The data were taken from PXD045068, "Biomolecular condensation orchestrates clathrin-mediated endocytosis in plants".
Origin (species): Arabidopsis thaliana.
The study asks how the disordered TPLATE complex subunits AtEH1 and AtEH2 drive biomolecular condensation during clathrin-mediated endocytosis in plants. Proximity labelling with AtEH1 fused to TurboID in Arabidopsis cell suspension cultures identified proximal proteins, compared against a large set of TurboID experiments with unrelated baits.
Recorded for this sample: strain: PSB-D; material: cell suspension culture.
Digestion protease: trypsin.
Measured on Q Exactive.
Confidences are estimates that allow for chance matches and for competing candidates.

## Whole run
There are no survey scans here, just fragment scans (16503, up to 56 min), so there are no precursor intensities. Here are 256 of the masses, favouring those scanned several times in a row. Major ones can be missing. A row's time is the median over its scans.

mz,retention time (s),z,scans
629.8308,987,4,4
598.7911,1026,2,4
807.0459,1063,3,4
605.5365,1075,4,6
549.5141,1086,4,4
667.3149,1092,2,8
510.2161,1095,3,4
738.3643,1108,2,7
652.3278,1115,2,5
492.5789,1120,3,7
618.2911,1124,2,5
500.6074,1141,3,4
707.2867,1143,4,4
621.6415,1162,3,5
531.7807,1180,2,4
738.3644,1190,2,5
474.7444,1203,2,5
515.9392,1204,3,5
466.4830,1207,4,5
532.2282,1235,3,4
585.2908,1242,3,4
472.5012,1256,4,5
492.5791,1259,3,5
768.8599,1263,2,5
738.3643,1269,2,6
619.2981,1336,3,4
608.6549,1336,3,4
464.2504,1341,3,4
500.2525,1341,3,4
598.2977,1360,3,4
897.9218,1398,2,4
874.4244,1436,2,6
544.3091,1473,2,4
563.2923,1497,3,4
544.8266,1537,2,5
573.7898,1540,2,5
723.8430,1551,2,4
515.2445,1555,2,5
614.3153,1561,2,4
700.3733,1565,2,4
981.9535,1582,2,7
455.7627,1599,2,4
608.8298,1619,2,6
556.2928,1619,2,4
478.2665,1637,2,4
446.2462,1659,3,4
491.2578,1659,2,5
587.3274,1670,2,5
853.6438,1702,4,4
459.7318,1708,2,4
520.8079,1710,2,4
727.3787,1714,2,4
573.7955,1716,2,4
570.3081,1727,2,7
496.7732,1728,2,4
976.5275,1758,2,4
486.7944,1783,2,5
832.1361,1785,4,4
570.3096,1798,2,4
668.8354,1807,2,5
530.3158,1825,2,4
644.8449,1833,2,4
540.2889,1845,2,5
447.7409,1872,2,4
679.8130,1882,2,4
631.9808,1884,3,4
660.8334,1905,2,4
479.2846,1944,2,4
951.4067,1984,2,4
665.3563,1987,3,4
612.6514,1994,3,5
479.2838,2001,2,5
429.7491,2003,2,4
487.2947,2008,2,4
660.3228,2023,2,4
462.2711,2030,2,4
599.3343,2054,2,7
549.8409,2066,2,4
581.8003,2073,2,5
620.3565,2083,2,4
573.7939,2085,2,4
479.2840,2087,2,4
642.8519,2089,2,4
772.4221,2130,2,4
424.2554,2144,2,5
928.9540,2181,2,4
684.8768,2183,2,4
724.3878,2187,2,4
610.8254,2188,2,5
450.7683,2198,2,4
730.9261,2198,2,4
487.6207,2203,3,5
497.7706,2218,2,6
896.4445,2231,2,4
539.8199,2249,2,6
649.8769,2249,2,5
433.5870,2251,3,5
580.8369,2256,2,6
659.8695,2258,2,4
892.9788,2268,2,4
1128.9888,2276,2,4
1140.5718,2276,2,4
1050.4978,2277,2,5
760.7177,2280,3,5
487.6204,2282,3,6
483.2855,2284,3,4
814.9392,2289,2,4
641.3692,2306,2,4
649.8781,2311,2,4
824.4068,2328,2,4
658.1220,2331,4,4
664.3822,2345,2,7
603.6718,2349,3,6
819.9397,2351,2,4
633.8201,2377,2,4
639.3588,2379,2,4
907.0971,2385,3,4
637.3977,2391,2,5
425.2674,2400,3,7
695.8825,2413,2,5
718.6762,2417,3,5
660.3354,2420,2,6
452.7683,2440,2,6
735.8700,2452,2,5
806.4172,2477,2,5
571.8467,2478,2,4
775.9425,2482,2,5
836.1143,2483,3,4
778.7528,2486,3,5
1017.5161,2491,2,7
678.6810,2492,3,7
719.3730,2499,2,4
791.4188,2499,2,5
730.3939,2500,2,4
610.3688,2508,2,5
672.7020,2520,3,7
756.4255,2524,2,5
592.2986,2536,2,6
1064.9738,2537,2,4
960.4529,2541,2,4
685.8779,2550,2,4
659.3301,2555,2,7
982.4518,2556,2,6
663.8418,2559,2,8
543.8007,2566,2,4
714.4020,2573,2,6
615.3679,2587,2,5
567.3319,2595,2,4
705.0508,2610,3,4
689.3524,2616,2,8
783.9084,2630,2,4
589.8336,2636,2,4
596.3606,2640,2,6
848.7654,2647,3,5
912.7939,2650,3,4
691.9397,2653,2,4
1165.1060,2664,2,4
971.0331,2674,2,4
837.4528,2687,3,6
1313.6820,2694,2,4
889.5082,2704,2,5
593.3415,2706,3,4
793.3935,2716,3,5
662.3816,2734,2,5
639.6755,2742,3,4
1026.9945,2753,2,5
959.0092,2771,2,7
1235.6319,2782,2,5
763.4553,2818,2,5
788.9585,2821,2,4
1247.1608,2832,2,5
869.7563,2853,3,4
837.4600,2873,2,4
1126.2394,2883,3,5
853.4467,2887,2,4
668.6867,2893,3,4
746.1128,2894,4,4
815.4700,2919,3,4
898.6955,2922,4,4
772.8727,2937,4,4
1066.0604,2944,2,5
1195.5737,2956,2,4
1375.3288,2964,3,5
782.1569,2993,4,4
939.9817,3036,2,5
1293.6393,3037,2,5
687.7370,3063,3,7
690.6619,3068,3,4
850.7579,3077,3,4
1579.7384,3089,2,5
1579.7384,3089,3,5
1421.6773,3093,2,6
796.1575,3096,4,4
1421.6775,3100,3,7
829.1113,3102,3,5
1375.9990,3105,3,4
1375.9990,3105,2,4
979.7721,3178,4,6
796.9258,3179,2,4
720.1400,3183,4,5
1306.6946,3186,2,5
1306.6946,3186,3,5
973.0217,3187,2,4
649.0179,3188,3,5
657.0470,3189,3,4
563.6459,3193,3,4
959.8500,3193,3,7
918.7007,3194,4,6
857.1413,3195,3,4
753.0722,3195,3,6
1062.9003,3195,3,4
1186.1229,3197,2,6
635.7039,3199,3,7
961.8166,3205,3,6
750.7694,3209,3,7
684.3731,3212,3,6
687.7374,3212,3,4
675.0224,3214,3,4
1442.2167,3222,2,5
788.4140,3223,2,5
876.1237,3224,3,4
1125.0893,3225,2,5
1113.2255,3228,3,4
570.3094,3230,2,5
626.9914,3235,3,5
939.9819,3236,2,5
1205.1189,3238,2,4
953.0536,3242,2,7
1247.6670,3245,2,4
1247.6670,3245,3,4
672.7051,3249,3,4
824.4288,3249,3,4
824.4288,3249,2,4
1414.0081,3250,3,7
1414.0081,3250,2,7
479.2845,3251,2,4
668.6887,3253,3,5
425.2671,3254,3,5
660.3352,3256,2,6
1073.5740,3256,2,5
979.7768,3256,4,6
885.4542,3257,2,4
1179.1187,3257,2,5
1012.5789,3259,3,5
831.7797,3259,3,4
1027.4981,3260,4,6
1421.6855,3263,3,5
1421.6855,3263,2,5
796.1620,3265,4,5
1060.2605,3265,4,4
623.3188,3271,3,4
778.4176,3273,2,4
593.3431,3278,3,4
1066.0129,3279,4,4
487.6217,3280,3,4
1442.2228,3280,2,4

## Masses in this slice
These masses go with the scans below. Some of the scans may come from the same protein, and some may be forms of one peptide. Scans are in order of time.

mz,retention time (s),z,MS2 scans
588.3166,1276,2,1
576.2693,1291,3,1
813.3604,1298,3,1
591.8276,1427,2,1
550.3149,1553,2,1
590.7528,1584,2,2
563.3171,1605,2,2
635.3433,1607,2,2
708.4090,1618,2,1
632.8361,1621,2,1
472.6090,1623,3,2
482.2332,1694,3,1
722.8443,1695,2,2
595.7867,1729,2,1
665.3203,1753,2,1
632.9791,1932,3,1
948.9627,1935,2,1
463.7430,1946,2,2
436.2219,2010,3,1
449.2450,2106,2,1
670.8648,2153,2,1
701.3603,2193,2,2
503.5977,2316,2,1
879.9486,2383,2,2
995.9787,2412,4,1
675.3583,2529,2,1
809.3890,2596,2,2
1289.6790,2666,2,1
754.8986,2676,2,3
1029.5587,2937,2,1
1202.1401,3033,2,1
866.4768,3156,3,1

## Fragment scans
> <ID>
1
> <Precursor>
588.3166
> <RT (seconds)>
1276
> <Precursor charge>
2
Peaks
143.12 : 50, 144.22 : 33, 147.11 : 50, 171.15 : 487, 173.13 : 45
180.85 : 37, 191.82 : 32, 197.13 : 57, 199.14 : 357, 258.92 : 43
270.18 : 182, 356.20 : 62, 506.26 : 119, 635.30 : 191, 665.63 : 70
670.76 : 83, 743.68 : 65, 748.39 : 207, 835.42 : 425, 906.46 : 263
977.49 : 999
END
Rank 1: VVAASIESSGQK
Chance of being right: 0.99
Source protein: Uncharacterized protein AT4g24200 (T22A6.30, Q9STX4)
Assigned peaks: y(1) +K (147.11), y(5) (506.26), y(6) +E (635.30), y(7) +I (748.39), y(8) +S (835.42), y(9) +A (906.46), y(10) +A (977.49), b(2) +VV (199.14), b(3) +A (270.18), a(2) (171.15)

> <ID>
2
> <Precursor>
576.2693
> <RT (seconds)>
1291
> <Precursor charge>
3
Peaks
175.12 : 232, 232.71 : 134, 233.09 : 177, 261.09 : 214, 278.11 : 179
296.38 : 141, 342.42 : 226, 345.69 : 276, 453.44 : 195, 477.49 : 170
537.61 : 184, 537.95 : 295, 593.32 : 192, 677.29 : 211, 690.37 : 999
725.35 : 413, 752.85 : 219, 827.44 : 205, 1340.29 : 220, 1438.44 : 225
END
Rank 1: YNSEYVGSHPPPHSR
Chance of being right: 0.90
Source protein: hypothetical protein (AT9943_LOCUS8958, A0A7G2ECI9)
Assigned peaks: y(1) +R (175.12), y(5) (593.32), y(6) +P (690.37), y(6)²⁺ (345.69), y(7) +H (827.44), y(13)²⁺ (725.35), b(2) +YN (278.11), b(2)-NH3 (261.09)

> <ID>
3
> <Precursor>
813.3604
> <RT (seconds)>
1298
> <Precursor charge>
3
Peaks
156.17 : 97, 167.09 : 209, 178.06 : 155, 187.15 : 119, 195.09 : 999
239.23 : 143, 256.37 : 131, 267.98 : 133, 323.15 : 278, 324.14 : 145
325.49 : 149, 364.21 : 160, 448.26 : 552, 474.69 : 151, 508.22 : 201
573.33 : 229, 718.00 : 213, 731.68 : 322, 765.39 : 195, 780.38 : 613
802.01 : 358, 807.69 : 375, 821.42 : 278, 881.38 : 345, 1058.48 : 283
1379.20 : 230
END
Rank 1: GHQNAAVSENQNHDDGAASSPGFK
Chance of being right: 0.60
Source protein: 4-hydroxyphenylpyruvate dioxygenase (HPD, P93836), if the peptide is right
Assigned peaks: y(4) (448.26), y(9) (821.42), y(21)²⁺ (1058.48), b(2) +GH (195.09), b(3) +Q (323.15), b(5) +NA (508.22), a(2) (167.09), precursor-NH3³⁺ (807.69)

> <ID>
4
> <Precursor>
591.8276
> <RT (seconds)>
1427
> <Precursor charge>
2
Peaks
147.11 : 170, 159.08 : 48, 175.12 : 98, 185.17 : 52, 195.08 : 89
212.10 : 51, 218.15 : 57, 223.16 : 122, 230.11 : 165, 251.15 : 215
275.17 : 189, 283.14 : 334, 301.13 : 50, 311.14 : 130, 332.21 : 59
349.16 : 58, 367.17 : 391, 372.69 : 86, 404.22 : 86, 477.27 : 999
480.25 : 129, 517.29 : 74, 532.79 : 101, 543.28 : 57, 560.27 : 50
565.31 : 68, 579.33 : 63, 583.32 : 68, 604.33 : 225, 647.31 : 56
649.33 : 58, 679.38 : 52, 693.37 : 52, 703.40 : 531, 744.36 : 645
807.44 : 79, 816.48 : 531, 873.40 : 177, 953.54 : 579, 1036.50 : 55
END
Rank 1: TQHLVSLEGAK
Chance of being right: 0.99
Source protein: At5g19440 (At5g19440, Q29Q34)
Assigned peaks: y(1) +K (147.11), y(2) +A (218.15), y(3) +G (275.17), y(4) +E (404.22), y(5) +L (517.29), y(6) +S (604.33), y(7) +V (703.40), y(8) +L (816.48), y(9) +H (953.54), y(9)²⁺ (477.27), b(2) +TQ (230.11), b(3) +H (367.17), b(4) +L (480.25), b(5) +V (579.33), y(10)-NH3²⁺ (532.79), b(2)-H2O (212.10), b(3)-H2O (349.16), b(6)-NH3 (649.33), precursor-NH3²⁺ (583.32), internal-HL-CO (223.16), internal-HL (251.15)

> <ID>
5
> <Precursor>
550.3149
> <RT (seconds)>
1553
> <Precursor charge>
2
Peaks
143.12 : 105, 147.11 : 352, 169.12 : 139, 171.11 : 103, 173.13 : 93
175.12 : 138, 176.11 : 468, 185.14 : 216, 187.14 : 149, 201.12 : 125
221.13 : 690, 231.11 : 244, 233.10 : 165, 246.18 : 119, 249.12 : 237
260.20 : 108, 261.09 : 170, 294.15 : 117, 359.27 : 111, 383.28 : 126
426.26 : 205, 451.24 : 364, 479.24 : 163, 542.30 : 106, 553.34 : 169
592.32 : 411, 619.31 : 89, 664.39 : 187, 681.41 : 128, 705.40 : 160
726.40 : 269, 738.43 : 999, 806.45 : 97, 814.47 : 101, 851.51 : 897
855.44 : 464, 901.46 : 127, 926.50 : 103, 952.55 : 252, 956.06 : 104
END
Rank 1: FTLGQGHVIK
Chance of being right: 0.99
Source protein: Peptidyl-prolyl cis-trans isomerase FKBP65 (FKBP65, Q9FJL3)
Assigned peaks: y(1) +K (147.11), y(2) +I (260.20), y(3) +V (359.27), y(5) +GH (553.34), y(6) +Q (681.41), y(7) +G (738.43), y(8) +L (851.51), y(8)²⁺ (426.26), y(9) +T (952.55), b(2) +FT (249.12), b(2)-H2O (231.11), a(2) (221.13), internal-LG-CO (143.12), internal-LG (171.11), internal-GHV (294.15)

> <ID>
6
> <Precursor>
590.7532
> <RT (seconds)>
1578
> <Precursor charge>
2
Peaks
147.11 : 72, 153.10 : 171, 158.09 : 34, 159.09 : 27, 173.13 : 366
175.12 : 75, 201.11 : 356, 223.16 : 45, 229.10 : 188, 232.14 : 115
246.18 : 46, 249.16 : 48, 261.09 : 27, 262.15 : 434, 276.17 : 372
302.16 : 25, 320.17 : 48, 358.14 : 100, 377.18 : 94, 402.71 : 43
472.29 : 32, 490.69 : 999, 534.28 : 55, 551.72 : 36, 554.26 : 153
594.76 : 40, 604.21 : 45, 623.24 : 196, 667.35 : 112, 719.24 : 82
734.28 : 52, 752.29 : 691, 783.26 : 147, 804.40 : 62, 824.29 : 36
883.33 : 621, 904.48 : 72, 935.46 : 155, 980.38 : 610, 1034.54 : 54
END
Rank 1: SLPMEMDDSR
Chance of being right: 0.99
Source protein: 60S ribosomal export protein NMD3 (AT9943_LOCUS6298, A0A7G2EB84)
Assigned peaks: y(1) +R (175.12), y(2) +S (262.15), y(3) +D (377.18), y(5) +MD (623.24), y(6) +E (752.29), y(7) +M (883.33), y(8) +P (980.38), y(8)²⁺ (490.69), y(1)-NH3 (158.09), y(6)-H2O (734.28), a(2) (173.13), internal-PM (229.10), internal-ME (261.09), internal-PME (358.14), internal-PMEMD (604.21), internal-PMEMDD (719.24)

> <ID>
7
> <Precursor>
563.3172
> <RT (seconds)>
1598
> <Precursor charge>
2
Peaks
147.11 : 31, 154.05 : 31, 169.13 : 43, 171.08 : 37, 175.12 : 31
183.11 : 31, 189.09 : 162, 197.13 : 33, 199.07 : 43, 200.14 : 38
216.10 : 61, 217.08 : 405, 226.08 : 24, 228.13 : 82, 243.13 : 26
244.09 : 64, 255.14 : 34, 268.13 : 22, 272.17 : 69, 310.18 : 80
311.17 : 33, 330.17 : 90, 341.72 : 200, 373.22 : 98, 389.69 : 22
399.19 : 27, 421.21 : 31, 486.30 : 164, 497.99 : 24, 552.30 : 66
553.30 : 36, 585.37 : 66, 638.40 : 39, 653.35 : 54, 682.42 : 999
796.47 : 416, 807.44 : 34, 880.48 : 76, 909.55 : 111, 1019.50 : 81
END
Rank 1: SEINPVLTPR
Chance of being right: 0.99
Source protein: Transcriptional corepressor LEUNIG (LUG, Q9FUY2)
Assigned peaks: y(1) +R (175.12), y(2) +P (272.17), y(3) +T (373.22), y(4) +L (486.30), y(5) +V (585.37), y(6) +P (682.42), y(6)²⁺ (341.72), y(7) +N (796.47), y(8) +I (909.55), b(2) +SE (217.08), b(3) +I (330.17), y(2)-NH3 (255.14), b(2)-H2O (199.07), a(2) (189.09), internal-PV-CO (169.13), internal-PV (197.13), internal-IN-CO (200.14), internal-IN (228.13), internal-EI (243.13), internal-NPV (311.17)

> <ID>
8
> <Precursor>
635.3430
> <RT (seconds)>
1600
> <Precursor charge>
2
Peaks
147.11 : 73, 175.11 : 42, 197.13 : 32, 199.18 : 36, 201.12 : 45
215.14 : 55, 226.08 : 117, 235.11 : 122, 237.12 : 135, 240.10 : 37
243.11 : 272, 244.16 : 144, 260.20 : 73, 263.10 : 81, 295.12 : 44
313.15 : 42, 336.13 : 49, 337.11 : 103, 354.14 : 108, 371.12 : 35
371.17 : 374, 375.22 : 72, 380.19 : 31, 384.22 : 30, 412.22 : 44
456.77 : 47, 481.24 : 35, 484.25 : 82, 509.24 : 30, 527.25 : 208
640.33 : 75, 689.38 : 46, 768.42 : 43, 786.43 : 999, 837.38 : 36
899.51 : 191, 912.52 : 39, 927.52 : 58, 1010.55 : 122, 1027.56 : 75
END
Rank 1: NQQLPGSAVDIK
Chance of being right: 0.99
Source protein: Transcriptional corepressor LEUNIG (LUG, Q9FUY2)
Assigned peaks: y(1) +K (147.11), y(2) +I (260.20), y(3) +D (375.22), y(7) (689.38), y(8) +P (786.43), y(9) +L (899.51), y(10) +Q (1027.56), b(2) +NQ (243.11), b(3) +Q (371.17), b(4) +L (484.25), y(8)-H2O (768.42), y(10)-NH3 (1010.55), b(2)-NH3 (226.08), b(3)-NH3 (354.14), internal-PGSA (313.15), internal-PGSAV (412.22), internal-PGSAVD (527.25)

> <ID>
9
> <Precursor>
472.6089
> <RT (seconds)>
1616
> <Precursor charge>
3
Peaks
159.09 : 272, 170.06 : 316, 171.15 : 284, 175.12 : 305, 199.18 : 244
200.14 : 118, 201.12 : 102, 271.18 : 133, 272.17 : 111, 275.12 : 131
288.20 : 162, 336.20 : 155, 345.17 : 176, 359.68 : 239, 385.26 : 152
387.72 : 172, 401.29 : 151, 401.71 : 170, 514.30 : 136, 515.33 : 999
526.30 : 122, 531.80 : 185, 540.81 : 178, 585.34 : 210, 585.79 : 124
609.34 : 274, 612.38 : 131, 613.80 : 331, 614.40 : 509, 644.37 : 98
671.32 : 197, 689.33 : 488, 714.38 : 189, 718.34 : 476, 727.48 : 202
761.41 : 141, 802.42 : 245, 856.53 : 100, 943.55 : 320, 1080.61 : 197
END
Rank 1: VVHHSEIVNILR
Chance of being right: 0.99
Source protein: At5g19440 (At5g19440, Q29Q34)
Assigned peaks: y(1) +R (175.12), y(2) +L (288.20), y(3) +I (401.29), y(4) +N (515.33), y(5) +V (614.40), y(6) +I (727.48), y(7) +E (856.53), y(8) +S (943.55), y(9) +H (1080.61), y(9)²⁺ (540.81), y(10)²⁺ +H (609.34), b(3) +VVH (336.20), b(6) +HSE (689.33), b(6)²⁺ (345.17), b(7) +I (802.42), b(7)²⁺ (401.71), y(2)-NH3 (271.18), y(9)-H2O²⁺ (531.80), b(6)-H2O (671.32), a(2) (171.15), internal-HH (275.12)

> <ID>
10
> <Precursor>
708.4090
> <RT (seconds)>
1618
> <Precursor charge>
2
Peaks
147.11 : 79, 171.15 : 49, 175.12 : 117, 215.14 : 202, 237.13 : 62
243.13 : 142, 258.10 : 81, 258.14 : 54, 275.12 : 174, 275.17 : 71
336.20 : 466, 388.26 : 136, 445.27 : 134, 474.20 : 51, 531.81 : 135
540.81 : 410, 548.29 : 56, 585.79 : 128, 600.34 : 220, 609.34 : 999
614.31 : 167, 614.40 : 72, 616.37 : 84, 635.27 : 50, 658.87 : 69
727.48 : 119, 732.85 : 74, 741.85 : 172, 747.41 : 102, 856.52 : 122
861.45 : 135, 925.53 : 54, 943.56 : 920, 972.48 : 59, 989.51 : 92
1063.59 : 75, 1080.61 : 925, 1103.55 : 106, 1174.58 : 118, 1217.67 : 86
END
The same neutral mass as scan 9, at another charge and at about the same time. The peaks in common include that scan's y(1), y(5), y(6), y(7), y(8), y(9), y(9)²⁺ and y(10)²⁺.
Rank 1: VVHHSEIVNILR
Chance of being right: 0.99
Source protein: At5g19440 (At5g19440, Q29Q34)
Assigned peaks: y(1) +R (175.12), y(5) (614.40), y(6) +I (727.48), y(7) +E (856.52), y(8) +S (943.56), y(9) +H (1080.61), y(9)²⁺ (540.81), y(10) +H (1217.67), y(10)²⁺ (609.34), y(11)²⁺ +V (658.87), b(3) +VVH (336.20), y(9)-NH3 (1063.59), y(9)-H2O²⁺ (531.81), y(10)-H2O²⁺ (600.34), a(2) (171.15), internal-EI-CO (215.14), internal-VH (237.13), internal-EI (243.13), internal-HH (275.12)

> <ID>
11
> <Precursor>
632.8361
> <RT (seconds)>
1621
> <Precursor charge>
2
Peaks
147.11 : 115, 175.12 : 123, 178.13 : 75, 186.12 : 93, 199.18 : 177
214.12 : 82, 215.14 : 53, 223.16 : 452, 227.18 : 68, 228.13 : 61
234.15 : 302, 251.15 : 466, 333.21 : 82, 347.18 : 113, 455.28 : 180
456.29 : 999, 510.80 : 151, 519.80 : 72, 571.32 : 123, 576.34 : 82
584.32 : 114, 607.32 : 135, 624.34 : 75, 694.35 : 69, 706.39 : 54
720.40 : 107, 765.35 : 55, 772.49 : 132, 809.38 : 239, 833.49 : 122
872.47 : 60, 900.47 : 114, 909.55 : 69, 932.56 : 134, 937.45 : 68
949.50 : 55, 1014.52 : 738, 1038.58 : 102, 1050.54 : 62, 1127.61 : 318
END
Rank 1: HLNTLDDPLAR
Chance of being right: 0.99
Source protein: Katanin p60 ATPase-containing subunit A1 (AAA1, Q9SEX2)
Assigned peaks: y(1) +R (175.12), y(4) +PLA (456.29), y(5) +D (571.32), y(8) +TLD (900.47), y(9) +N (1014.52), y(10) +L (1127.61), b(2) +HL (251.15), b(6) (694.35), b(7) +D (809.38), b(3)-H2O (347.18), a(2) (223.16), internal-TL (215.14), internal-LN (228.13)

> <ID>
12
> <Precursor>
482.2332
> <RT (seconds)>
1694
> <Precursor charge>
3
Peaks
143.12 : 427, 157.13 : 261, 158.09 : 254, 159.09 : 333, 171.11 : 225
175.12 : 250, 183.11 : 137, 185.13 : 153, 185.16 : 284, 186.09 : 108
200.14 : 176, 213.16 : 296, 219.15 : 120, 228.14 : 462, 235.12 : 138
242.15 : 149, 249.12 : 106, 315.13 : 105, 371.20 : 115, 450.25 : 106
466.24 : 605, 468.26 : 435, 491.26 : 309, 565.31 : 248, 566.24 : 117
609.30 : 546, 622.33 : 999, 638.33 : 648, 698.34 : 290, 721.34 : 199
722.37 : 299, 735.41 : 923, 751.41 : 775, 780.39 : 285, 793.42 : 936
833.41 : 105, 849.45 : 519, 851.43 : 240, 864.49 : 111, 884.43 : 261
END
Rank 1: NAEFVWTEPHSK
Chance of being right: 0.99
Source protein: 60S ribosomal export protein NMD3 (AT9943_LOCUS6298, A0A7G2EB84)
Assigned peaks: y(3) +HSK (371.20), y(4) +P (468.26), y(6) +TE (698.34), y(7) +W (884.43), b(2) +NA (186.09), b(3) +E (315.13), y(4)-H2O (450.25), a(2) (158.09), imm(W) (159.09)

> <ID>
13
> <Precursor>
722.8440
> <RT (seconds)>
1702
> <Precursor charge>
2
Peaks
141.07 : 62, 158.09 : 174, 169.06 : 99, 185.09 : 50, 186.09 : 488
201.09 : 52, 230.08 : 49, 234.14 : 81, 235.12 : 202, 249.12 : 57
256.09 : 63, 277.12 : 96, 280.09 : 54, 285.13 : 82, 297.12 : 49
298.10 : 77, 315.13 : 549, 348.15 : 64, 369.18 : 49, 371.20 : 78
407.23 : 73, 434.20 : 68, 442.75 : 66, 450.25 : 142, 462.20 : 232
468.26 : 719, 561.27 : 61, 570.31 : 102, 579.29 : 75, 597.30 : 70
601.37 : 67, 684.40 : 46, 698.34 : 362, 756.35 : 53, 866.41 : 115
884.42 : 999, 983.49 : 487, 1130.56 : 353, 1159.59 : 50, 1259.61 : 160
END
Same neutral mass as scan 12, at another charge and at about the same time. Shared peaks include that scan's b(2), b(3), y(3), y(4), y(6) and y(7).
Rank 1: NAEFVWTEPHSK
Chance of being right: 0.99
Source protein: 60S ribosomal export protein NMD3 (AT9943_LOCUS6298, A0A7G2EB84)
Assigned peaks: y(2) +SK (234.14), y(3) +H (371.20), y(4) +P (468.26), y(5) +E (597.30), y(6) +T (698.34), y(7) +W (884.42), y(8) +V (983.49), y(9) +F (1130.56), y(10) +E (1259.61), b(2) +NA (186.09), b(3) +E (315.13), b(4) +F (462.20), b(5) +V (561.27), y(4)-H2O (450.25), y(5)-H2O (579.29), y(7)-H2O (866.41), y(7)-NH3²⁺ (434.20), b(2)-NH3 (169.06), b(3)-H2O (297.12), b(3)-NH3 (298.10), a(2) (158.09), internal-AE (201.09), internal-PH (235.12), internal-EF-CO (249.12), internal-EF (277.12), internal-AEF (348.15)

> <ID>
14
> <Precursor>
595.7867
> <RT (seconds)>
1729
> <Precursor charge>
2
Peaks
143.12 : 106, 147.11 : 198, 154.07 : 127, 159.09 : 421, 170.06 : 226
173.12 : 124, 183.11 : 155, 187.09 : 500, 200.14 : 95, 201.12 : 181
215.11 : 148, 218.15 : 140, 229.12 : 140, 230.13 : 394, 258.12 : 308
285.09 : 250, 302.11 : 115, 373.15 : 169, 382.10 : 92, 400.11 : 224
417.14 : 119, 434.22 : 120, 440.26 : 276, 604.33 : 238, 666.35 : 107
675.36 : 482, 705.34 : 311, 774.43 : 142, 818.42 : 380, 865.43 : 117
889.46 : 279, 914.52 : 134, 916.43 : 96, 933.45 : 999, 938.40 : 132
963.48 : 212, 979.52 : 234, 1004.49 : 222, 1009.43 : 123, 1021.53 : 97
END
Rank 1: WDDVAGLSEAK
Chance of being right: 0.99
Source protein: Katanin p60 ATPase-containing subunit A1 (AAA1, Q9SEX2)
Assigned peaks: y(1) +K (147.11), y(2) +A (218.15), y(4) +SE (434.22), y(6) +GL (604.33), y(7) +A (675.36), y(8) +V (774.43), y(9) +D (889.46), y(10) +D (1004.49), b(2) +WD (302.11), b(3) +D (417.14), y(2)-H2O (200.14), y(2)-NH3 (201.12), imm(W) (159.09)

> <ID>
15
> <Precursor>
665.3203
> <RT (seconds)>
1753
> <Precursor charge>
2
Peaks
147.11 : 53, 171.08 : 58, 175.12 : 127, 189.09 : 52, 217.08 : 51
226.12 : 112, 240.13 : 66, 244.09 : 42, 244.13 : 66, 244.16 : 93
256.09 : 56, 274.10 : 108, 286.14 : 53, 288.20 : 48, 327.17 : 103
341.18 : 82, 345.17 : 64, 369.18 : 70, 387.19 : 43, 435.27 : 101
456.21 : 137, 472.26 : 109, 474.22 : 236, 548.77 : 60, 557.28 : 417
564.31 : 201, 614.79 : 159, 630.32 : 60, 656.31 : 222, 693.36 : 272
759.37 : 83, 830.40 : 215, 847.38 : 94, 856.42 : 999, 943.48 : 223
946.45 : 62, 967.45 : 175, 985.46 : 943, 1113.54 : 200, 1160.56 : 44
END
Rank 1: TDKEYEEFLR
Chance of being right: 0.99
Source protein: 60S ribosomal export protein NMD3 (AT9943_LOCUS6298, A0A7G2EB84)
Assigned peaks: y(1) +R (175.12), y(2) +L (288.20), y(3) +F (435.27), y(4) +E (564.31), y(5) +E (693.36), y(6) +Y (856.42), y(7) +E (985.46), y(8)²⁺ +K (557.28), y(9)²⁺ +D (614.79), b(2) +TD (217.08), b(3) +K (345.17), b(4) +E (474.22), y(7)-H2O (967.45), y(8)-NH3²⁺ (548.77), b(3)-H2O (327.17), b(4)-H2O (456.21), a(2) (189.09), precursor-H2O²⁺ (656.31), internal-DK (244.13)

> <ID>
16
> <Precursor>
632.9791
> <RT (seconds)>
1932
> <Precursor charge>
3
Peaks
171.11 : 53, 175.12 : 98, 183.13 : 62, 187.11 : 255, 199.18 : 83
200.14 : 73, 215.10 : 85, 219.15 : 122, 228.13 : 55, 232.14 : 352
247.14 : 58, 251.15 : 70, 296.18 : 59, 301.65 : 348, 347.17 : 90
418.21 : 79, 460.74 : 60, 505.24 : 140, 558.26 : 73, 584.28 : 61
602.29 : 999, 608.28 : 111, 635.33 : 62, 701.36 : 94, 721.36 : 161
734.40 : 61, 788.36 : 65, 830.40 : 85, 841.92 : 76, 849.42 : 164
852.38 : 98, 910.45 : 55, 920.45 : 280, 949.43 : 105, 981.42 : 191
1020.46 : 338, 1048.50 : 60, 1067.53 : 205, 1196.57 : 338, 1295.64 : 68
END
Rank 1: DVANAHIQAFEVPSAN[Deamidated]GR
Chance of being right: 0.99
Source protein: At5g19440 (At5g19440, Q29Q34)
Assigned peaks: y(1) +R (175.12), y(2) +G (232.14), y(3) +N[Deamidated] (347.17), y(4) +A (418.21), y(5) +S (505.24), y(6) +P (602.29), y(6)²⁺ (301.65), y(7) +V (701.36), y(8) +E (830.40), y(10) +AF (1048.50), y(16)²⁺ (841.92), b(2) +DV (215.10), b(6) (608.28), b(7) +I (721.36), b(8) +Q (849.42), b(9) +A (920.45), b(9)²⁺ (460.74), b(10) +F (1067.53), b(11) +E (1196.57), b(12) +V (1295.64), y(6)-H2O (584.28), a(2) (187.11), internal-VA (171.11), internal-HI (251.15)

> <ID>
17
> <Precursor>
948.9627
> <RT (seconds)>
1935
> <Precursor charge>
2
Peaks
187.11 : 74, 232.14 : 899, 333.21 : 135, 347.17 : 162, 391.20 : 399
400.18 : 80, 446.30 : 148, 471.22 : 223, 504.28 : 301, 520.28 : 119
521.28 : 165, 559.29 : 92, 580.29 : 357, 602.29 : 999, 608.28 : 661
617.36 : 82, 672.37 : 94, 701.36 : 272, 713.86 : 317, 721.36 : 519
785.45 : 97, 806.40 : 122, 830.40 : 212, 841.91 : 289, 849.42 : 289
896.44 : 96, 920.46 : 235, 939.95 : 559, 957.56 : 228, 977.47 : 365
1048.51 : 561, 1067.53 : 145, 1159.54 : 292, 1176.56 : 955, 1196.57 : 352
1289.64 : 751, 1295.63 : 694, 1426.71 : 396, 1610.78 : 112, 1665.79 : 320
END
Same neutral mass as scan 16, at another charge and at about the same time. Shared peaks include scan 16's b(12), y(2), y(3), y(6), y(7), y(8), y(10) and y(16)²⁺.
Rank 1: DVANAHIQAFEVPSAN[Deamidated]GR
Chance of being right: 0.99
Source protein: At5g19440 (At5g19440, Q29Q34)
Assigned peaks: y(2) +GR (232.14), y(3) +N[Deamidated] (347.17), y(6) +PSA (602.29), y(7) +V (701.36), y(8) +E (830.40), y(9) +F (977.47), y(10) +A (1048.51), y(11) +Q (1176.56), y(12) +I (1289.64), y(13) +H (1426.71), y(13)²⁺ (713.86), y(15)²⁺ +NA (806.40), y(16)²⁺ +A (841.91), b(4) (400.18), b(5) +A (471.22), b(6) +H (608.28), b(7) +I (721.36), b(8) +Q (849.42), b(9) +A (920.46), b(10) +F (1067.53), b(11) +E (1196.57), b(12) +V (1295.63), b(16) (1665.79), y(11)-NH3 (1159.54), a(2) (187.11), a(6) (580.29)

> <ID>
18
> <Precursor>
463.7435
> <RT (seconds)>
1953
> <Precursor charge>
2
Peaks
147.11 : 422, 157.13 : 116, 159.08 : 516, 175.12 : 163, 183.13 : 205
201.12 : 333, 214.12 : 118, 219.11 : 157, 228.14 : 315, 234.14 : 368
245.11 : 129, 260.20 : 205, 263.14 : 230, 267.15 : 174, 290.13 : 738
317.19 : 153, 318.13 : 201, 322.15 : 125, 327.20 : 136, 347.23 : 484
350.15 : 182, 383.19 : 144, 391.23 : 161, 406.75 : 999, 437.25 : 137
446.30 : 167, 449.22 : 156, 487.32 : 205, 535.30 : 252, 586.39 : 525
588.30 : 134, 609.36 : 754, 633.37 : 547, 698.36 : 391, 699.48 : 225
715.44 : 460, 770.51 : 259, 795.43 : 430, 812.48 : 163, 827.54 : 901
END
Rank 1: MWYVLSK
Chance of being right: 0.99
Source protein: At5g19440 (At5g19440, Q29Q34)
Assigned peaks: y(1) +K (147.11), y(2) +S (234.14), y(3) +L (347.23), y(4) +V (446.30), y(5) +Y (609.36), y(6) +W (795.43), b(2) +MW (318.13), a(2) (290.13), internal-WYV (449.22)
Further peaks fit a co-eluting peptide: VGAIVNILK, charge 2, m/z 463.81; its peaks: b(3) (228.14), y(2) (260.20), y(4) (487.32), y(5) (586.39), y(6) (699.48), y(7) (770.51), y(8) (827.54)

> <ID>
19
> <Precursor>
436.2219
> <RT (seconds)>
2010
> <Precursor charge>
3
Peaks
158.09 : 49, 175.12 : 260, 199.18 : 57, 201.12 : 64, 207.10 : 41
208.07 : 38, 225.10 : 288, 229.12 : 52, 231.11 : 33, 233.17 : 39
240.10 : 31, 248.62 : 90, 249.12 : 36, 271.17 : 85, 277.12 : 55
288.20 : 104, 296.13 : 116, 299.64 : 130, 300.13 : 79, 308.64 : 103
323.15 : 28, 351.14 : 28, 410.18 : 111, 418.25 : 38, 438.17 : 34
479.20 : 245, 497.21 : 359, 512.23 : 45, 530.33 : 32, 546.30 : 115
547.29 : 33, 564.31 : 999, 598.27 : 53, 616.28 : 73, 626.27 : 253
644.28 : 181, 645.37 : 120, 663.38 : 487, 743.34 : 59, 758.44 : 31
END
Rank 1: SHANSFVEFLR
Chance of being right: 0.99
Source protein: 60S ribosomal export protein NMD3 (AT9943_LOCUS6298, A0A7G2EB84)
Assigned peaks: y(1) +R (175.12), y(2) +L (288.20), y(4) +EF (564.31), y(5) +V (663.38), b(2) +SH (225.10), b(3) +A (296.13), b(4) +N (410.18), b(5) +S (497.21), b(6) +F (644.28), b(7) +V (743.34), y(1)-NH3 (158.09), y(2)-NH3 (271.17), y(3)-NH3 (418.25), y(4)-H2O (546.30), y(4)-NH3 (547.29), y(5)-H2O (645.37), b(5)-H2O (479.20), b(5)-H2O²⁺ (240.10), b(6)-H2O (626.27), a(6) (616.28), internal-VE-CO (201.12), internal-VE (229.12), internal-EF-CO (249.12), internal-EF (277.12), internal-HAN (323.15)

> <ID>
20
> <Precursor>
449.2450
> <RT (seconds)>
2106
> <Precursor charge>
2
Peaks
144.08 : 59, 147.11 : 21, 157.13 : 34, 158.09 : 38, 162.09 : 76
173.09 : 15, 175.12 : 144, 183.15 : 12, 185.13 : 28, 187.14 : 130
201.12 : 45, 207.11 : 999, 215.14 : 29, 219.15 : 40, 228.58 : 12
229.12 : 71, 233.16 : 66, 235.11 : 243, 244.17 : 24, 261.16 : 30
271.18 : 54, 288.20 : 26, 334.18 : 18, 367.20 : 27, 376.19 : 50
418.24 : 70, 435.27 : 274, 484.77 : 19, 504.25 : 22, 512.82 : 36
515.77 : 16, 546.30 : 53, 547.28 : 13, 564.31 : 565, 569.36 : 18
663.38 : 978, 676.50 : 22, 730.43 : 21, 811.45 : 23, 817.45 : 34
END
Relative to scan 19, the neutral mass is about 409.17 Da lighter. Shared peaks include that scan's y(1), y(2), y(4) and y(5). Shifted by that mass: scan 19's b(6) to 235.11 (b(2) here), b(7) to 334.18 (b(3) here).
Rank 1: SFVEFLR
Chance of being right: 0.99
Source protein: 60S ribosomal export protein NMD3 (AT9943_LOCUS6298, A0A7G2EB84)
Assigned peaks: y(1) +R (175.12), y(2) +L (288.20), y(3) +F (435.27), y(4) +E (564.31), y(5) +V (663.38), b(2) +SF (235.11), b(3) +V (334.18), y(1)-NH3 (158.09), y(2)-NH3 (271.18), y(3)-NH3 (418.24), y(4)-H2O (546.30), y(4)-NH3 (547.28), a(2) (207.11), internal-VE-CO (201.12), internal-VE (229.12), internal-FL-CO (233.16), internal-FL (261.16), internal-FVE (376.19)

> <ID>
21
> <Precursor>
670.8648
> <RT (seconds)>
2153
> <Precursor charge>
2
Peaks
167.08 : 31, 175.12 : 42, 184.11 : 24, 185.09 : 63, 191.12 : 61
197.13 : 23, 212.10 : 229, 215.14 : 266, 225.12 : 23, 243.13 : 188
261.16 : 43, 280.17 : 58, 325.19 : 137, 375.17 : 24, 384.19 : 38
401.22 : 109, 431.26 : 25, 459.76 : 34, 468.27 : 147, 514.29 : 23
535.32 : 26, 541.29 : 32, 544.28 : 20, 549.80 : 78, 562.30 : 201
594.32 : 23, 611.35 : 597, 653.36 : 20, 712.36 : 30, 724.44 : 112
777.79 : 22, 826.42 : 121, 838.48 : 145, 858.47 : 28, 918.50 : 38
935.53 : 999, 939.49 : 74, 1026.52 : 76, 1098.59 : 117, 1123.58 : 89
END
Rank 1: ELYPNLPLPER
Chance of being right: 0.99
Source protein: At5g19440 (At5g19440, Q29Q34)
Assigned peaks: y(1) +R (175.12), y(3) +PE (401.22), y(5) +PL (611.35), y(6) +L (724.44), y(7) +N (838.48), y(8) +P (935.53), y(8)²⁺ (468.27), y(9) +Y (1098.59), y(9)²⁺ (549.80), b(2) +EL (243.13), y(3)-NH3 (384.19), y(5)-NH3 (594.32), y(8)-NH3 (918.50), y(8)-NH3²⁺ (459.76), y(9)-NH3²⁺ (541.29), b(2)-H2O (225.12), a(2) (215.14), internal-PN-CO (184.11), internal-PN (212.10), internal-PNL (325.19), internal-YPN (375.17)
Further peaks fit a co-eluting peptide: AFPSITYMAVNK, charge 2, m/z 671.35; its peaks: y(2) (261.16), y(4) (431.26), y(7) (826.42), y(9) (1026.52), y(10) (1123.58)

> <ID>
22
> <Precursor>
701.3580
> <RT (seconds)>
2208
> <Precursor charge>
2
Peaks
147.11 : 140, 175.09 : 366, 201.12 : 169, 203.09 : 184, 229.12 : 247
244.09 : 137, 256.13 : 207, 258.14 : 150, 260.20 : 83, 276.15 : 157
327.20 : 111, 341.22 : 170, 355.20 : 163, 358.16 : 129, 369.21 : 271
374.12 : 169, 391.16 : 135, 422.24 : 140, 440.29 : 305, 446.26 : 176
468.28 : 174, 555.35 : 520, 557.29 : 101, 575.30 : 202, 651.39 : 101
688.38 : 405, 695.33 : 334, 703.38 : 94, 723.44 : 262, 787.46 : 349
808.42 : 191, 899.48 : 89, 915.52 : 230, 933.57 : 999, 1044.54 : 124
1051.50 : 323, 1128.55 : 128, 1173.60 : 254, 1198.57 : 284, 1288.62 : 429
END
Rank 1: IDEEQVIEGLEK
Chance of being right: 0.99
Source protein: Peptidyl-prolyl cis-trans isomerase FKBP65 (FKBP65, Q9FJL3)
Assigned peaks: y(1) +K (147.11), y(4) +GLE (446.26), y(5) +E (575.30), y(6) +I (688.38), y(7) +V (787.46), y(8) +Q (915.52), y(9) +E (1044.54), y(10) +E (1173.60), y(11) +D (1288.62), b(2) +ID (229.12), b(3) +E (358.16), y(2)-H2O (258.14), y(5)-H2O (557.29), a(2) (201.12), internal-QVI (341.22), internal-DEE (374.12)
Further peaks fit a co-eluting peptide: AMFDQIDSAFQK, charge 2, m/z 700.83; its peaks: b(2) (203.09), y(3) (422.24), y(7) (808.42), y(9) (1051.50), y(10) (1198.57)

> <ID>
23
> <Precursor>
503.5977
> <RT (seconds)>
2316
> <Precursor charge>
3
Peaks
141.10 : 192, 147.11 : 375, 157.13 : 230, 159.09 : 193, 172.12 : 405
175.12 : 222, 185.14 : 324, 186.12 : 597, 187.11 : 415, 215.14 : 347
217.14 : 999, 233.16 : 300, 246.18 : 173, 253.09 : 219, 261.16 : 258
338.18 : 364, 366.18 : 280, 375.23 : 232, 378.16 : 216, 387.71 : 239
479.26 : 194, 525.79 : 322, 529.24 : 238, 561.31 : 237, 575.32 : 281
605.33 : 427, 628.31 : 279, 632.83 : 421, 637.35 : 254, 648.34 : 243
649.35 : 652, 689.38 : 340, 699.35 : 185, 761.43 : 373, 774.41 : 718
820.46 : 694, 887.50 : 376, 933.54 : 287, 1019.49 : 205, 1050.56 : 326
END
Rank 1: MLDVYIHDYLVK
Chance of being right: 0.99
Source protein: Transcriptional corepressor LEUNIG (LUG, Q9FUY2)
Assigned peaks: y(1) +K (147.11), y(2) +V (246.18), y(5) +DYL (637.35), y(6) +H (774.41), y(6)²⁺ (387.71), y(7) +I (887.50), y(8) +Y (1050.56), y(8)²⁺ (525.79), y(9)²⁺ +V (575.32), y(10)²⁺ +D (632.83), y(11)²⁺ +L (689.38), a(2) (217.14), internal-IHD (366.18), internal-DVY (378.16), internal-YIHD (529.24)

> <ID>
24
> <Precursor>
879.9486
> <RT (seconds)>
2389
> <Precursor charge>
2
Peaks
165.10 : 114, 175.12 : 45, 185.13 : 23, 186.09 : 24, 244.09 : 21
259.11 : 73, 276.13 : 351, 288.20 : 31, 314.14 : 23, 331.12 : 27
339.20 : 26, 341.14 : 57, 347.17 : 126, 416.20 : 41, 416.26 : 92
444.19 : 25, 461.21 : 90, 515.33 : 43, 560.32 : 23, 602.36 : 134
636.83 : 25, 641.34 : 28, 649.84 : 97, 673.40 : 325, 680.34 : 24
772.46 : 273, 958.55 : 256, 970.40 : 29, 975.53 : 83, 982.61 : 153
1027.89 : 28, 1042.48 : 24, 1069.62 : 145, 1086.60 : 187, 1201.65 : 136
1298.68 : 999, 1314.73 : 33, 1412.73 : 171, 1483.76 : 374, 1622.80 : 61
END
Rank 1: FQANPDQWVASVQLR
Chance of being right: 0.99
Source protein: 60S ribosomal export protein NMD3 (AT9943_LOCUS6298, A0A7G2EB84)
Assigned peaks: y(1) +R (175.12), y(2) +L (288.20), y(3) +Q (416.26), y(4) +V (515.33), y(5) +S (602.36), y(6) +A (673.40), y(7) +V (772.46), y(8) +W (958.55), y(9) +Q (1086.60), y(11) +PD (1298.68), y(11)²⁺ (649.84), y(12) +N (1412.73), y(13) +A (1483.76), b(2) +FQ (276.13), b(3) +A (347.17), b(4) +N (461.21), y(11)-NH3²⁺ (641.34), b(2)-NH3 (259.11), b(4)-NH3 (444.19), b(8)-NH3 (970.40), internal-AN (186.09), internal-DQ (244.09), internal-QAN (314.14), internal-PDQ (341.14)

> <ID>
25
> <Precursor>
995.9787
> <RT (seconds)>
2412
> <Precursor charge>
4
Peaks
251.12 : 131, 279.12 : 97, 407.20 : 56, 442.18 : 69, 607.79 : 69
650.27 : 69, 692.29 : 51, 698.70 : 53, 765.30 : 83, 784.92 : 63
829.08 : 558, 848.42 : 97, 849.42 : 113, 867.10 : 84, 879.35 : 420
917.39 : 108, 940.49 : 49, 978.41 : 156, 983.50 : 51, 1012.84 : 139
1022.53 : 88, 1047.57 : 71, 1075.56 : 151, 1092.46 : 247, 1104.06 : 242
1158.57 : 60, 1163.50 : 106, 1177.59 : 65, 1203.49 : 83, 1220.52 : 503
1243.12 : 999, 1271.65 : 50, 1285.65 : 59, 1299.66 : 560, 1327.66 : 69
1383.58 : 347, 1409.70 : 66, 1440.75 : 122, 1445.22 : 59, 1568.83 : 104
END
Rank 1: MFYVQTHLGHILKPGDQALGYDIYGANVNDNEMEK
Chance of being right: 0.99
Source protein: 60S ribosomal export protein NMD3 (AT9943_LOCUS6298, A0A7G2EB84)
Assigned peaks: y(3) +MEK (407.20), y(6) +DNE (765.30), y(7) +N (879.35), y(8) +V (978.41), y(9) +N (1092.46), y(10) +A (1163.50), y(11) +G (1220.52), y(12) +Y (1383.58), y(12)²⁺ (692.29), b(2) +MF (279.12), b(3) +Y (442.18), b(10)²⁺ (607.79), b(11) +I (1327.66), b(12) +L (1440.75), b(13) +K (1568.83), b(13)²⁺ (784.92), b(17)²⁺ (983.50), b(19)²⁺ +AL (1075.56), b(20)²⁺ +G (1104.06), b(22)²⁺ +YD (1243.12), b(22)³⁺ (829.08), b(23)²⁺ +I (1299.66), b(25)²⁺ +YG (1409.70), b(26)²⁺ +A (1445.22), y(11)-NH3 (1203.49), a(2) (251.12)

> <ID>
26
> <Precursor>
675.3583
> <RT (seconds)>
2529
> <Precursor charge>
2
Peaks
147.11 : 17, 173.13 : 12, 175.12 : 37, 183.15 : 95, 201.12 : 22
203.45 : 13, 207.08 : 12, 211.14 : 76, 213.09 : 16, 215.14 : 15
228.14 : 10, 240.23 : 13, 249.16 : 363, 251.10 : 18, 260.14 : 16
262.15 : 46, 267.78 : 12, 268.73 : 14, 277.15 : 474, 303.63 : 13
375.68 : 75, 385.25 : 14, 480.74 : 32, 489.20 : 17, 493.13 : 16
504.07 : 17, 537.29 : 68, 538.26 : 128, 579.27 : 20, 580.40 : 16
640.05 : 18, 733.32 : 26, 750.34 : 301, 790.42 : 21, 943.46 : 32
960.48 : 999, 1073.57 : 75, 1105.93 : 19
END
Rank 1: IYIPLPDFESR
Chance of being right: 0.99
Source protein: Katanin p60 ATPase-containing subunit A1 (AAA1, Q9SEX2)
Assigned peaks: y(1) +R (175.12), y(2) +S (262.15), y(4) +FE (538.26), y(6) +PD (750.34), y(6)²⁺ (375.68), y(8) +PL (960.48), y(8)²⁺ (480.74), y(9) +I (1073.57), y(9)²⁺ (537.29), b(2) +IY (277.15), y(6)-NH3 (733.32), y(8)-NH3 (943.46), a(2) (249.16), internal-IP-CO (183.15), internal-IP (211.14), internal-PD (213.09)

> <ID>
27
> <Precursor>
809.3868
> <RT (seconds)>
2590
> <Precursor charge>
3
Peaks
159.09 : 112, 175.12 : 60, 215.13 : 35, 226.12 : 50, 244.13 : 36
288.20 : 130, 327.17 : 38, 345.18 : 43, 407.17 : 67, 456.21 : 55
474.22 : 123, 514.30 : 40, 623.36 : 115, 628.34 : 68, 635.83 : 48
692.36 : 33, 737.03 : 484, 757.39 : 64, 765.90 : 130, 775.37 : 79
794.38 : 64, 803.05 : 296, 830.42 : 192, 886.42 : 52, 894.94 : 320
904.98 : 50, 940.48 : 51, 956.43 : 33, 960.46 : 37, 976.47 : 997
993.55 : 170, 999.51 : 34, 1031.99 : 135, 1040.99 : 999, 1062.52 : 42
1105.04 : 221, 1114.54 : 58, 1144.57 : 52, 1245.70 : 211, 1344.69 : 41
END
Rank 1: TDKEYEEFLRDLEENPELR selected as M+1
Chance of being right: 0.99
Source protein: 60S ribosomal export protein NMD3 (AT9943_LOCUS6298, A0A7G2EB84)
Assigned peaks: y(1) +R (175.12), y(2) +L (288.20), y(4) +PE (514.30), y(5) +N (628.34), y(6) +E (757.39), y(8) +LE (999.51), y(9) +D (1114.54), y(10)²⁺ +R (635.83), y(11)²⁺ +L (692.36), y(12)²⁺ +F (765.90), y(13)²⁺ +E (830.42), y(14)²⁺ +E (894.94), y(15)²⁺ +Y (976.47), y(16)²⁺ +E (1040.99), y(17)²⁺ +K (1105.04), y(17)³⁺ (737.03), y(18)³⁺ +D (775.37), b(3) +TDK (345.18), b(4) +E (474.22), b(15)²⁺ (956.43), y(16)-H2O²⁺ (1031.99), b(3)-H2O (327.17), b(4)-H2O (456.21), precursor-H2O³⁺ (803.05)

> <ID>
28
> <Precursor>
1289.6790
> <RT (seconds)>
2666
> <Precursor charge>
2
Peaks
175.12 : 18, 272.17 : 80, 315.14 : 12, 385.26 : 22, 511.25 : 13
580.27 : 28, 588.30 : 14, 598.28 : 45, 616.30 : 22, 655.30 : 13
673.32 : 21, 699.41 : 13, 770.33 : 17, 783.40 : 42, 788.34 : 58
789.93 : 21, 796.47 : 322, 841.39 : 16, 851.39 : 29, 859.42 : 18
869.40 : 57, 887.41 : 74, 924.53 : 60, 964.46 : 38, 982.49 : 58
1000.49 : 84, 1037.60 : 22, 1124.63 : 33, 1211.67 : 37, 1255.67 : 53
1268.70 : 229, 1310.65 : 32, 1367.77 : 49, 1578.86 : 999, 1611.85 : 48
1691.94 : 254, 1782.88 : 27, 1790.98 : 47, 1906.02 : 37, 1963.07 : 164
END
Rank 1: DGLGSSVGDVLPNVGSSLQPGGSLLPR
Chance of being right: 0.99
Source protein: Transcriptional corepressor LEUNIG (LUG, Q9FUY2)
Assigned peaks: y(1) +R (175.12), y(2) +P (272.17), y(3) +L (385.26), y(7) (699.41), y(8) +P (796.47), y(9) +Q (924.53), y(10) +L (1037.60), y(11) +S (1124.63), y(12) +S (1211.67), y(13) +G (1268.70), y(14) +V (1367.77), y(16) +PN (1578.86), y(16)²⁺ (789.93), y(17) +L (1691.94), y(19) +DV (1906.02), y(20) +G (1963.07), b(7) (616.30), b(8) +G (673.32), b(9) +D (788.34), b(10) +V (887.41), b(11) +L (1000.49), b(14) +PNV (1310.65), b(19) (1782.88), b(7)-H2O (598.28), b(8)-H2O (655.30), b(9)-H2O (770.33), b(10)-H2O (869.40), b(11)-H2O (982.49), a(7) (588.30), a(10) (859.42)

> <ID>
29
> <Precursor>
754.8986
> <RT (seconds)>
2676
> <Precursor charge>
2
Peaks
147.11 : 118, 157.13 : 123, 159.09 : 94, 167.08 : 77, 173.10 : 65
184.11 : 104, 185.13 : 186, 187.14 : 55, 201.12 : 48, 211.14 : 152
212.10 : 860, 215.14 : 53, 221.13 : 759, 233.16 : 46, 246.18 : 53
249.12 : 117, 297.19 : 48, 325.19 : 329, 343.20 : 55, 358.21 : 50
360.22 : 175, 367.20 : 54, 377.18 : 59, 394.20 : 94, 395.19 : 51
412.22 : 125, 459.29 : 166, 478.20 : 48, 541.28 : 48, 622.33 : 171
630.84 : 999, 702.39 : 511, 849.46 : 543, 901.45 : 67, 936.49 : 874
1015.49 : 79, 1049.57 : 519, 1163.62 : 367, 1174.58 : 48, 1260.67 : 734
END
Rank 1: TFPNLSFGWVNVK
Chance of being right: 0.99
Source protein: At5g19440 (At5g19440, Q29Q34)
Assigned peaks: y(1) +K (147.11), y(2) +V (246.18), y(3) +N (360.22), y(4) +V (459.29), y(6) +GW (702.39), y(7) +F (849.46), y(8) +S (936.49), y(9) +L (1049.57), y(10) +N (1163.62), y(11) +P (1260.67), y(11)²⁺ (630.84), b(2) +TF (249.12), y(3)-NH3 (343.20), y(11)-NH3²⁺ (622.33), a(2) (221.13), internal-PN-CO (184.11), internal-LS (201.12), internal-PN (212.10), internal-PNL (325.19), internal-PNLS (412.22), imm(W) (159.09)

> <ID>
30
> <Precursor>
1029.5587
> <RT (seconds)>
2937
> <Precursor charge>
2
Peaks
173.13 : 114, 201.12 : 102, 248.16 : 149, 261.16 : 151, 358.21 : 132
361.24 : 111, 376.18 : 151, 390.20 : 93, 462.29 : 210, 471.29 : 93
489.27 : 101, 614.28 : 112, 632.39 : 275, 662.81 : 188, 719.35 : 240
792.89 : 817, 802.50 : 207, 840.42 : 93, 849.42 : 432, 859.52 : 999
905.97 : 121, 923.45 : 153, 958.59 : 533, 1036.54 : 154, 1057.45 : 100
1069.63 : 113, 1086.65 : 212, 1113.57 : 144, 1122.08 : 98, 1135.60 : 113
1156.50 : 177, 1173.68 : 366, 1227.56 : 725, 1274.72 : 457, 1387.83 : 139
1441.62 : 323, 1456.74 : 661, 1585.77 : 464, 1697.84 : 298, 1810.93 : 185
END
Rank 1: no peptide assigned

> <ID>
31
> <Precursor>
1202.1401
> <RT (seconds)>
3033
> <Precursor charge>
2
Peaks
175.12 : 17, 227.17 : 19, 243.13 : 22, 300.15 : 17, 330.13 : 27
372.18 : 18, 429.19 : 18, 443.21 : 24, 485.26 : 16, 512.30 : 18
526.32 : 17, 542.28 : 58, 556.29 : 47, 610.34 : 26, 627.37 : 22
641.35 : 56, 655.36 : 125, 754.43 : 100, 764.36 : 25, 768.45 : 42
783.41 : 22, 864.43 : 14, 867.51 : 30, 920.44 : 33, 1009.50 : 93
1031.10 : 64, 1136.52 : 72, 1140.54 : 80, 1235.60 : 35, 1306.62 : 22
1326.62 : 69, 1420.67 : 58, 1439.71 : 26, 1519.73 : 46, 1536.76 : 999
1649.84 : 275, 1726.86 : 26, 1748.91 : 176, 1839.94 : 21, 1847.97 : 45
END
Rank 1: LLEEAVVLPLWMPEYFQGIR
Chance of being right: 0.99
Source protein: Katanin p60 ATPase-containing subunit A1 (AAA1, Q9SEX2)
Assigned peaks: y(1) +R (175.12), y(6) (783.41), y(8) +PE (1009.50), y(9) +M (1140.54), y(10) +W (1326.62), y(11) +L (1439.71), y(12) +P (1536.76), y(13) +L (1649.84), y(14) +V (1748.91), y(15) +V (1847.97), b(2) +LL (227.17), b(4) +EE (485.26), b(5) +A (556.29), b(6) +V (655.36), b(7) +V (754.43), b(8) +L (867.51), y(12)-NH3 (1519.73), internal-EAV (300.15), internal-EEA (330.13), internal-LEE (372.18), internal-EEAV (429.19), internal-LEEA (443.21)
Further peaks fit a co-eluting peptide: VVQLTAFHPFESALDALNQVNAVSEGVMTDELR, charge 3, m/z 1200.94; its peaks: y(6) (764.36), y(8) (920.44), y(10) (1136.52), y(12) (1306.62), y(13) (1420.67), b(16) (1726.86), b(17) (1839.94)

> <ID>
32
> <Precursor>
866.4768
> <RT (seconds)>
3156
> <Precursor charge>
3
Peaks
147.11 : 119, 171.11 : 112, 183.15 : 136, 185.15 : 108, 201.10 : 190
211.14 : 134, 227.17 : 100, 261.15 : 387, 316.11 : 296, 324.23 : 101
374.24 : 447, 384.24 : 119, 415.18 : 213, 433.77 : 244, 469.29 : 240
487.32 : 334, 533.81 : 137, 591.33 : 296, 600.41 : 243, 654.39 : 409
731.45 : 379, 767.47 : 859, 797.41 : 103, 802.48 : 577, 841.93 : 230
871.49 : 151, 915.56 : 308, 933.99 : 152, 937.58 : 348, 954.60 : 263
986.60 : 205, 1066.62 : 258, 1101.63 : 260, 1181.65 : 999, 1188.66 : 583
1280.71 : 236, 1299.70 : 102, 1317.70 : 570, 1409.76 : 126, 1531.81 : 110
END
Rank 1: SSRPLLIVAEDVESDALAMLILNK
Chance of being right: 0.99
Source protein: Chaperonin CPN60-like 2, mitochondrial (At3g13860, Q93ZM7)
Assigned peaks: y(1) +K (147.11), y(2) +N (261.15), y(3) +L (374.24), y(4) +I (487.32), y(5) +L (600.41), y(6) +M (731.45), y(7) +A (802.48), y(8) +L (915.56), y(9) +A (986.60), y(10) +D (1101.63), y(11) +S (1188.66), y(12) +E (1317.70), y(14) +DV (1531.81), b(6) (654.39), b(7) +I (767.47), b(7)²⁺ (384.24), b(8)²⁺ +V (433.77), b(9) +A (937.58), b(9)²⁺ (469.29), b(10) +E (1066.62), b(10)²⁺ (533.81), b(11) +D (1181.65), b(11)²⁺ (591.33), b(12) +V (1280.71), b(13) +E (1409.76), b(16)²⁺ +SDA (841.93), b(18)²⁺ +LA (933.99), y(12)-H2O (1299.70), b(15)-H2O²⁺ (797.41), internal-VA (171.11), internal-PL-CO (183.15), internal-PL (211.14), internal-LL (227.17), internal-AED (316.11), internal-PLL (324.23), internal-VAED (415.18)

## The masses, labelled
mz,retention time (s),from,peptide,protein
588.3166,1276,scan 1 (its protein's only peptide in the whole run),VVAASIESSGQK,T22A6.30 (rests on one peptide)
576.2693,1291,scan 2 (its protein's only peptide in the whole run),YNSEYVGSHPPPHSR,hypothetical protein (A0A7G2ECI9) (rests on one peptide)
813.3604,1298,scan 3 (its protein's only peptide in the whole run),GHQNAAVSENQNHDDGAASSPGFK (uncertain),"HPD, if the peptide is right (rests on one peptide)"
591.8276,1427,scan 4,TQHLVSLEGAK,At5g19440 (Q29Q34)
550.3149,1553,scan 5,FTLGQGHVIK,FKBP65
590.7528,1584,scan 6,SLPMEMDDSR,60S ribosomal export protein NMD3 (A0A7G2EB84)
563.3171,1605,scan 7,SEINPVLTPR,LUG
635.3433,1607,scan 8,NQQLPGSAVDIK,LUG
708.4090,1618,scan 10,VVHHSEIVNILR,At5g19440 (Q29Q34)
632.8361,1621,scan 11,HLNTLDDPLAR,AAA1
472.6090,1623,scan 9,VVHHSEIVNILR,At5g19440 (Q29Q34)
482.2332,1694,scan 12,NAEFVWTEPHSK,60S ribosomal export protein NMD3 (A0A7G2EB84)
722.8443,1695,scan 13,NAEFVWTEPHSK,60S ribosomal export protein NMD3 (A0A7G2EB84)
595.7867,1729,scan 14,WDDVAGLSEAK,AAA1
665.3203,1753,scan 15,TDKEYEEFLR,60S ribosomal export protein NMD3 (A0A7G2EB84)
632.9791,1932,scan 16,DVANAHIQAFEVPSAN[Deamidated]GR,At5g19440 (Q29Q34)
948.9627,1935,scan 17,DVANAHIQAFEVPSAN[Deamidated]GR,At5g19440 (Q29Q34)
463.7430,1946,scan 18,MWYVLSK,At5g19440 (Q29Q34)
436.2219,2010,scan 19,SHANSFVEFLR,60S ribosomal export protein NMD3 (A0A7G2EB84)
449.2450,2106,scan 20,SFVEFLR,60S ribosomal export protein NMD3 (A0A7G2EB84)
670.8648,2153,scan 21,ELYPNLPLPER,At5g19440 (Q29Q34)
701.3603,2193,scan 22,IDEEQVIEGLEK,FKBP65
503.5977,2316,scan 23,MLDVYIHDYLVK,LUG
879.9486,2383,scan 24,FQANPDQWVASVQLR,60S ribosomal export protein NMD3 (A0A7G2EB84)
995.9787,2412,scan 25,MFYVQTHLGHILKPGDQALGYDIYGANVNDNEMEK,60S ribosomal export protein NMD3 (A0A7G2EB84)
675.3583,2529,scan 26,IYIPLPDFESR,AAA1
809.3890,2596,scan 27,TDKEYEEFLRDLEENPELR selected as M+1,60S ribosomal export protein NMD3 (A0A7G2EB84)
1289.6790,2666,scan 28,DGLGSSVGDVLPNVGSSLQPGGSLLPR,LUG
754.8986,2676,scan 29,TFPNLSFGWVNVK,At5g19440 (Q29Q34)
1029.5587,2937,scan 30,not assigned,-
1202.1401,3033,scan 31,LLEEAVVLPLWMPEYFQGIR,AAA1
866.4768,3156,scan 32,SSRPLLIVAEDVESDALAMLILNK,At3g13860

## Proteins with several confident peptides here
- Scans 4, 9, 10, 16, 17, 18, 21 and 29: 6 peptides of At5g19440 (At5g19440, Q29Q34). These scans cover residues 47-57, 163-169, 220-250 and 257-279 of its 326 residues.
- Scans 5 and 22: 2 peptides of Peptidyl-prolyl cis-trans isomerase FKBP65 (FKBP65, Q9FJL3). These scans cover residues 94-103 and 333-344 of its 578 residues.
- Scans 6, 12, 13, 15, 19, 20, 24, 25 and 27: 8 peptides of 60S ribosomal export protein NMD3 (AT9943_LOCUS6298, A0A7G2EB84). These scans cover residues 221-232, 271-285, 328-338, 476-510, 547-556 and 564-582 of its 637 residues.
- Scans 7, 8, 23 and 28: 4 peptides of Transcriptional corepressor LEUNIG (LUG, Q9FUY2). These scans cover residues 11-22, 289-310 and 408-434 of its 931 residues.
- Scans 11, 14, 26 and 31: 4 peptides of Katanin p60 ATPase-containing subunit A1 (AAA1, Q9SEX2). These scans cover residues 44-54, 238-248, 250-269 and 408-418 of its 523 residues.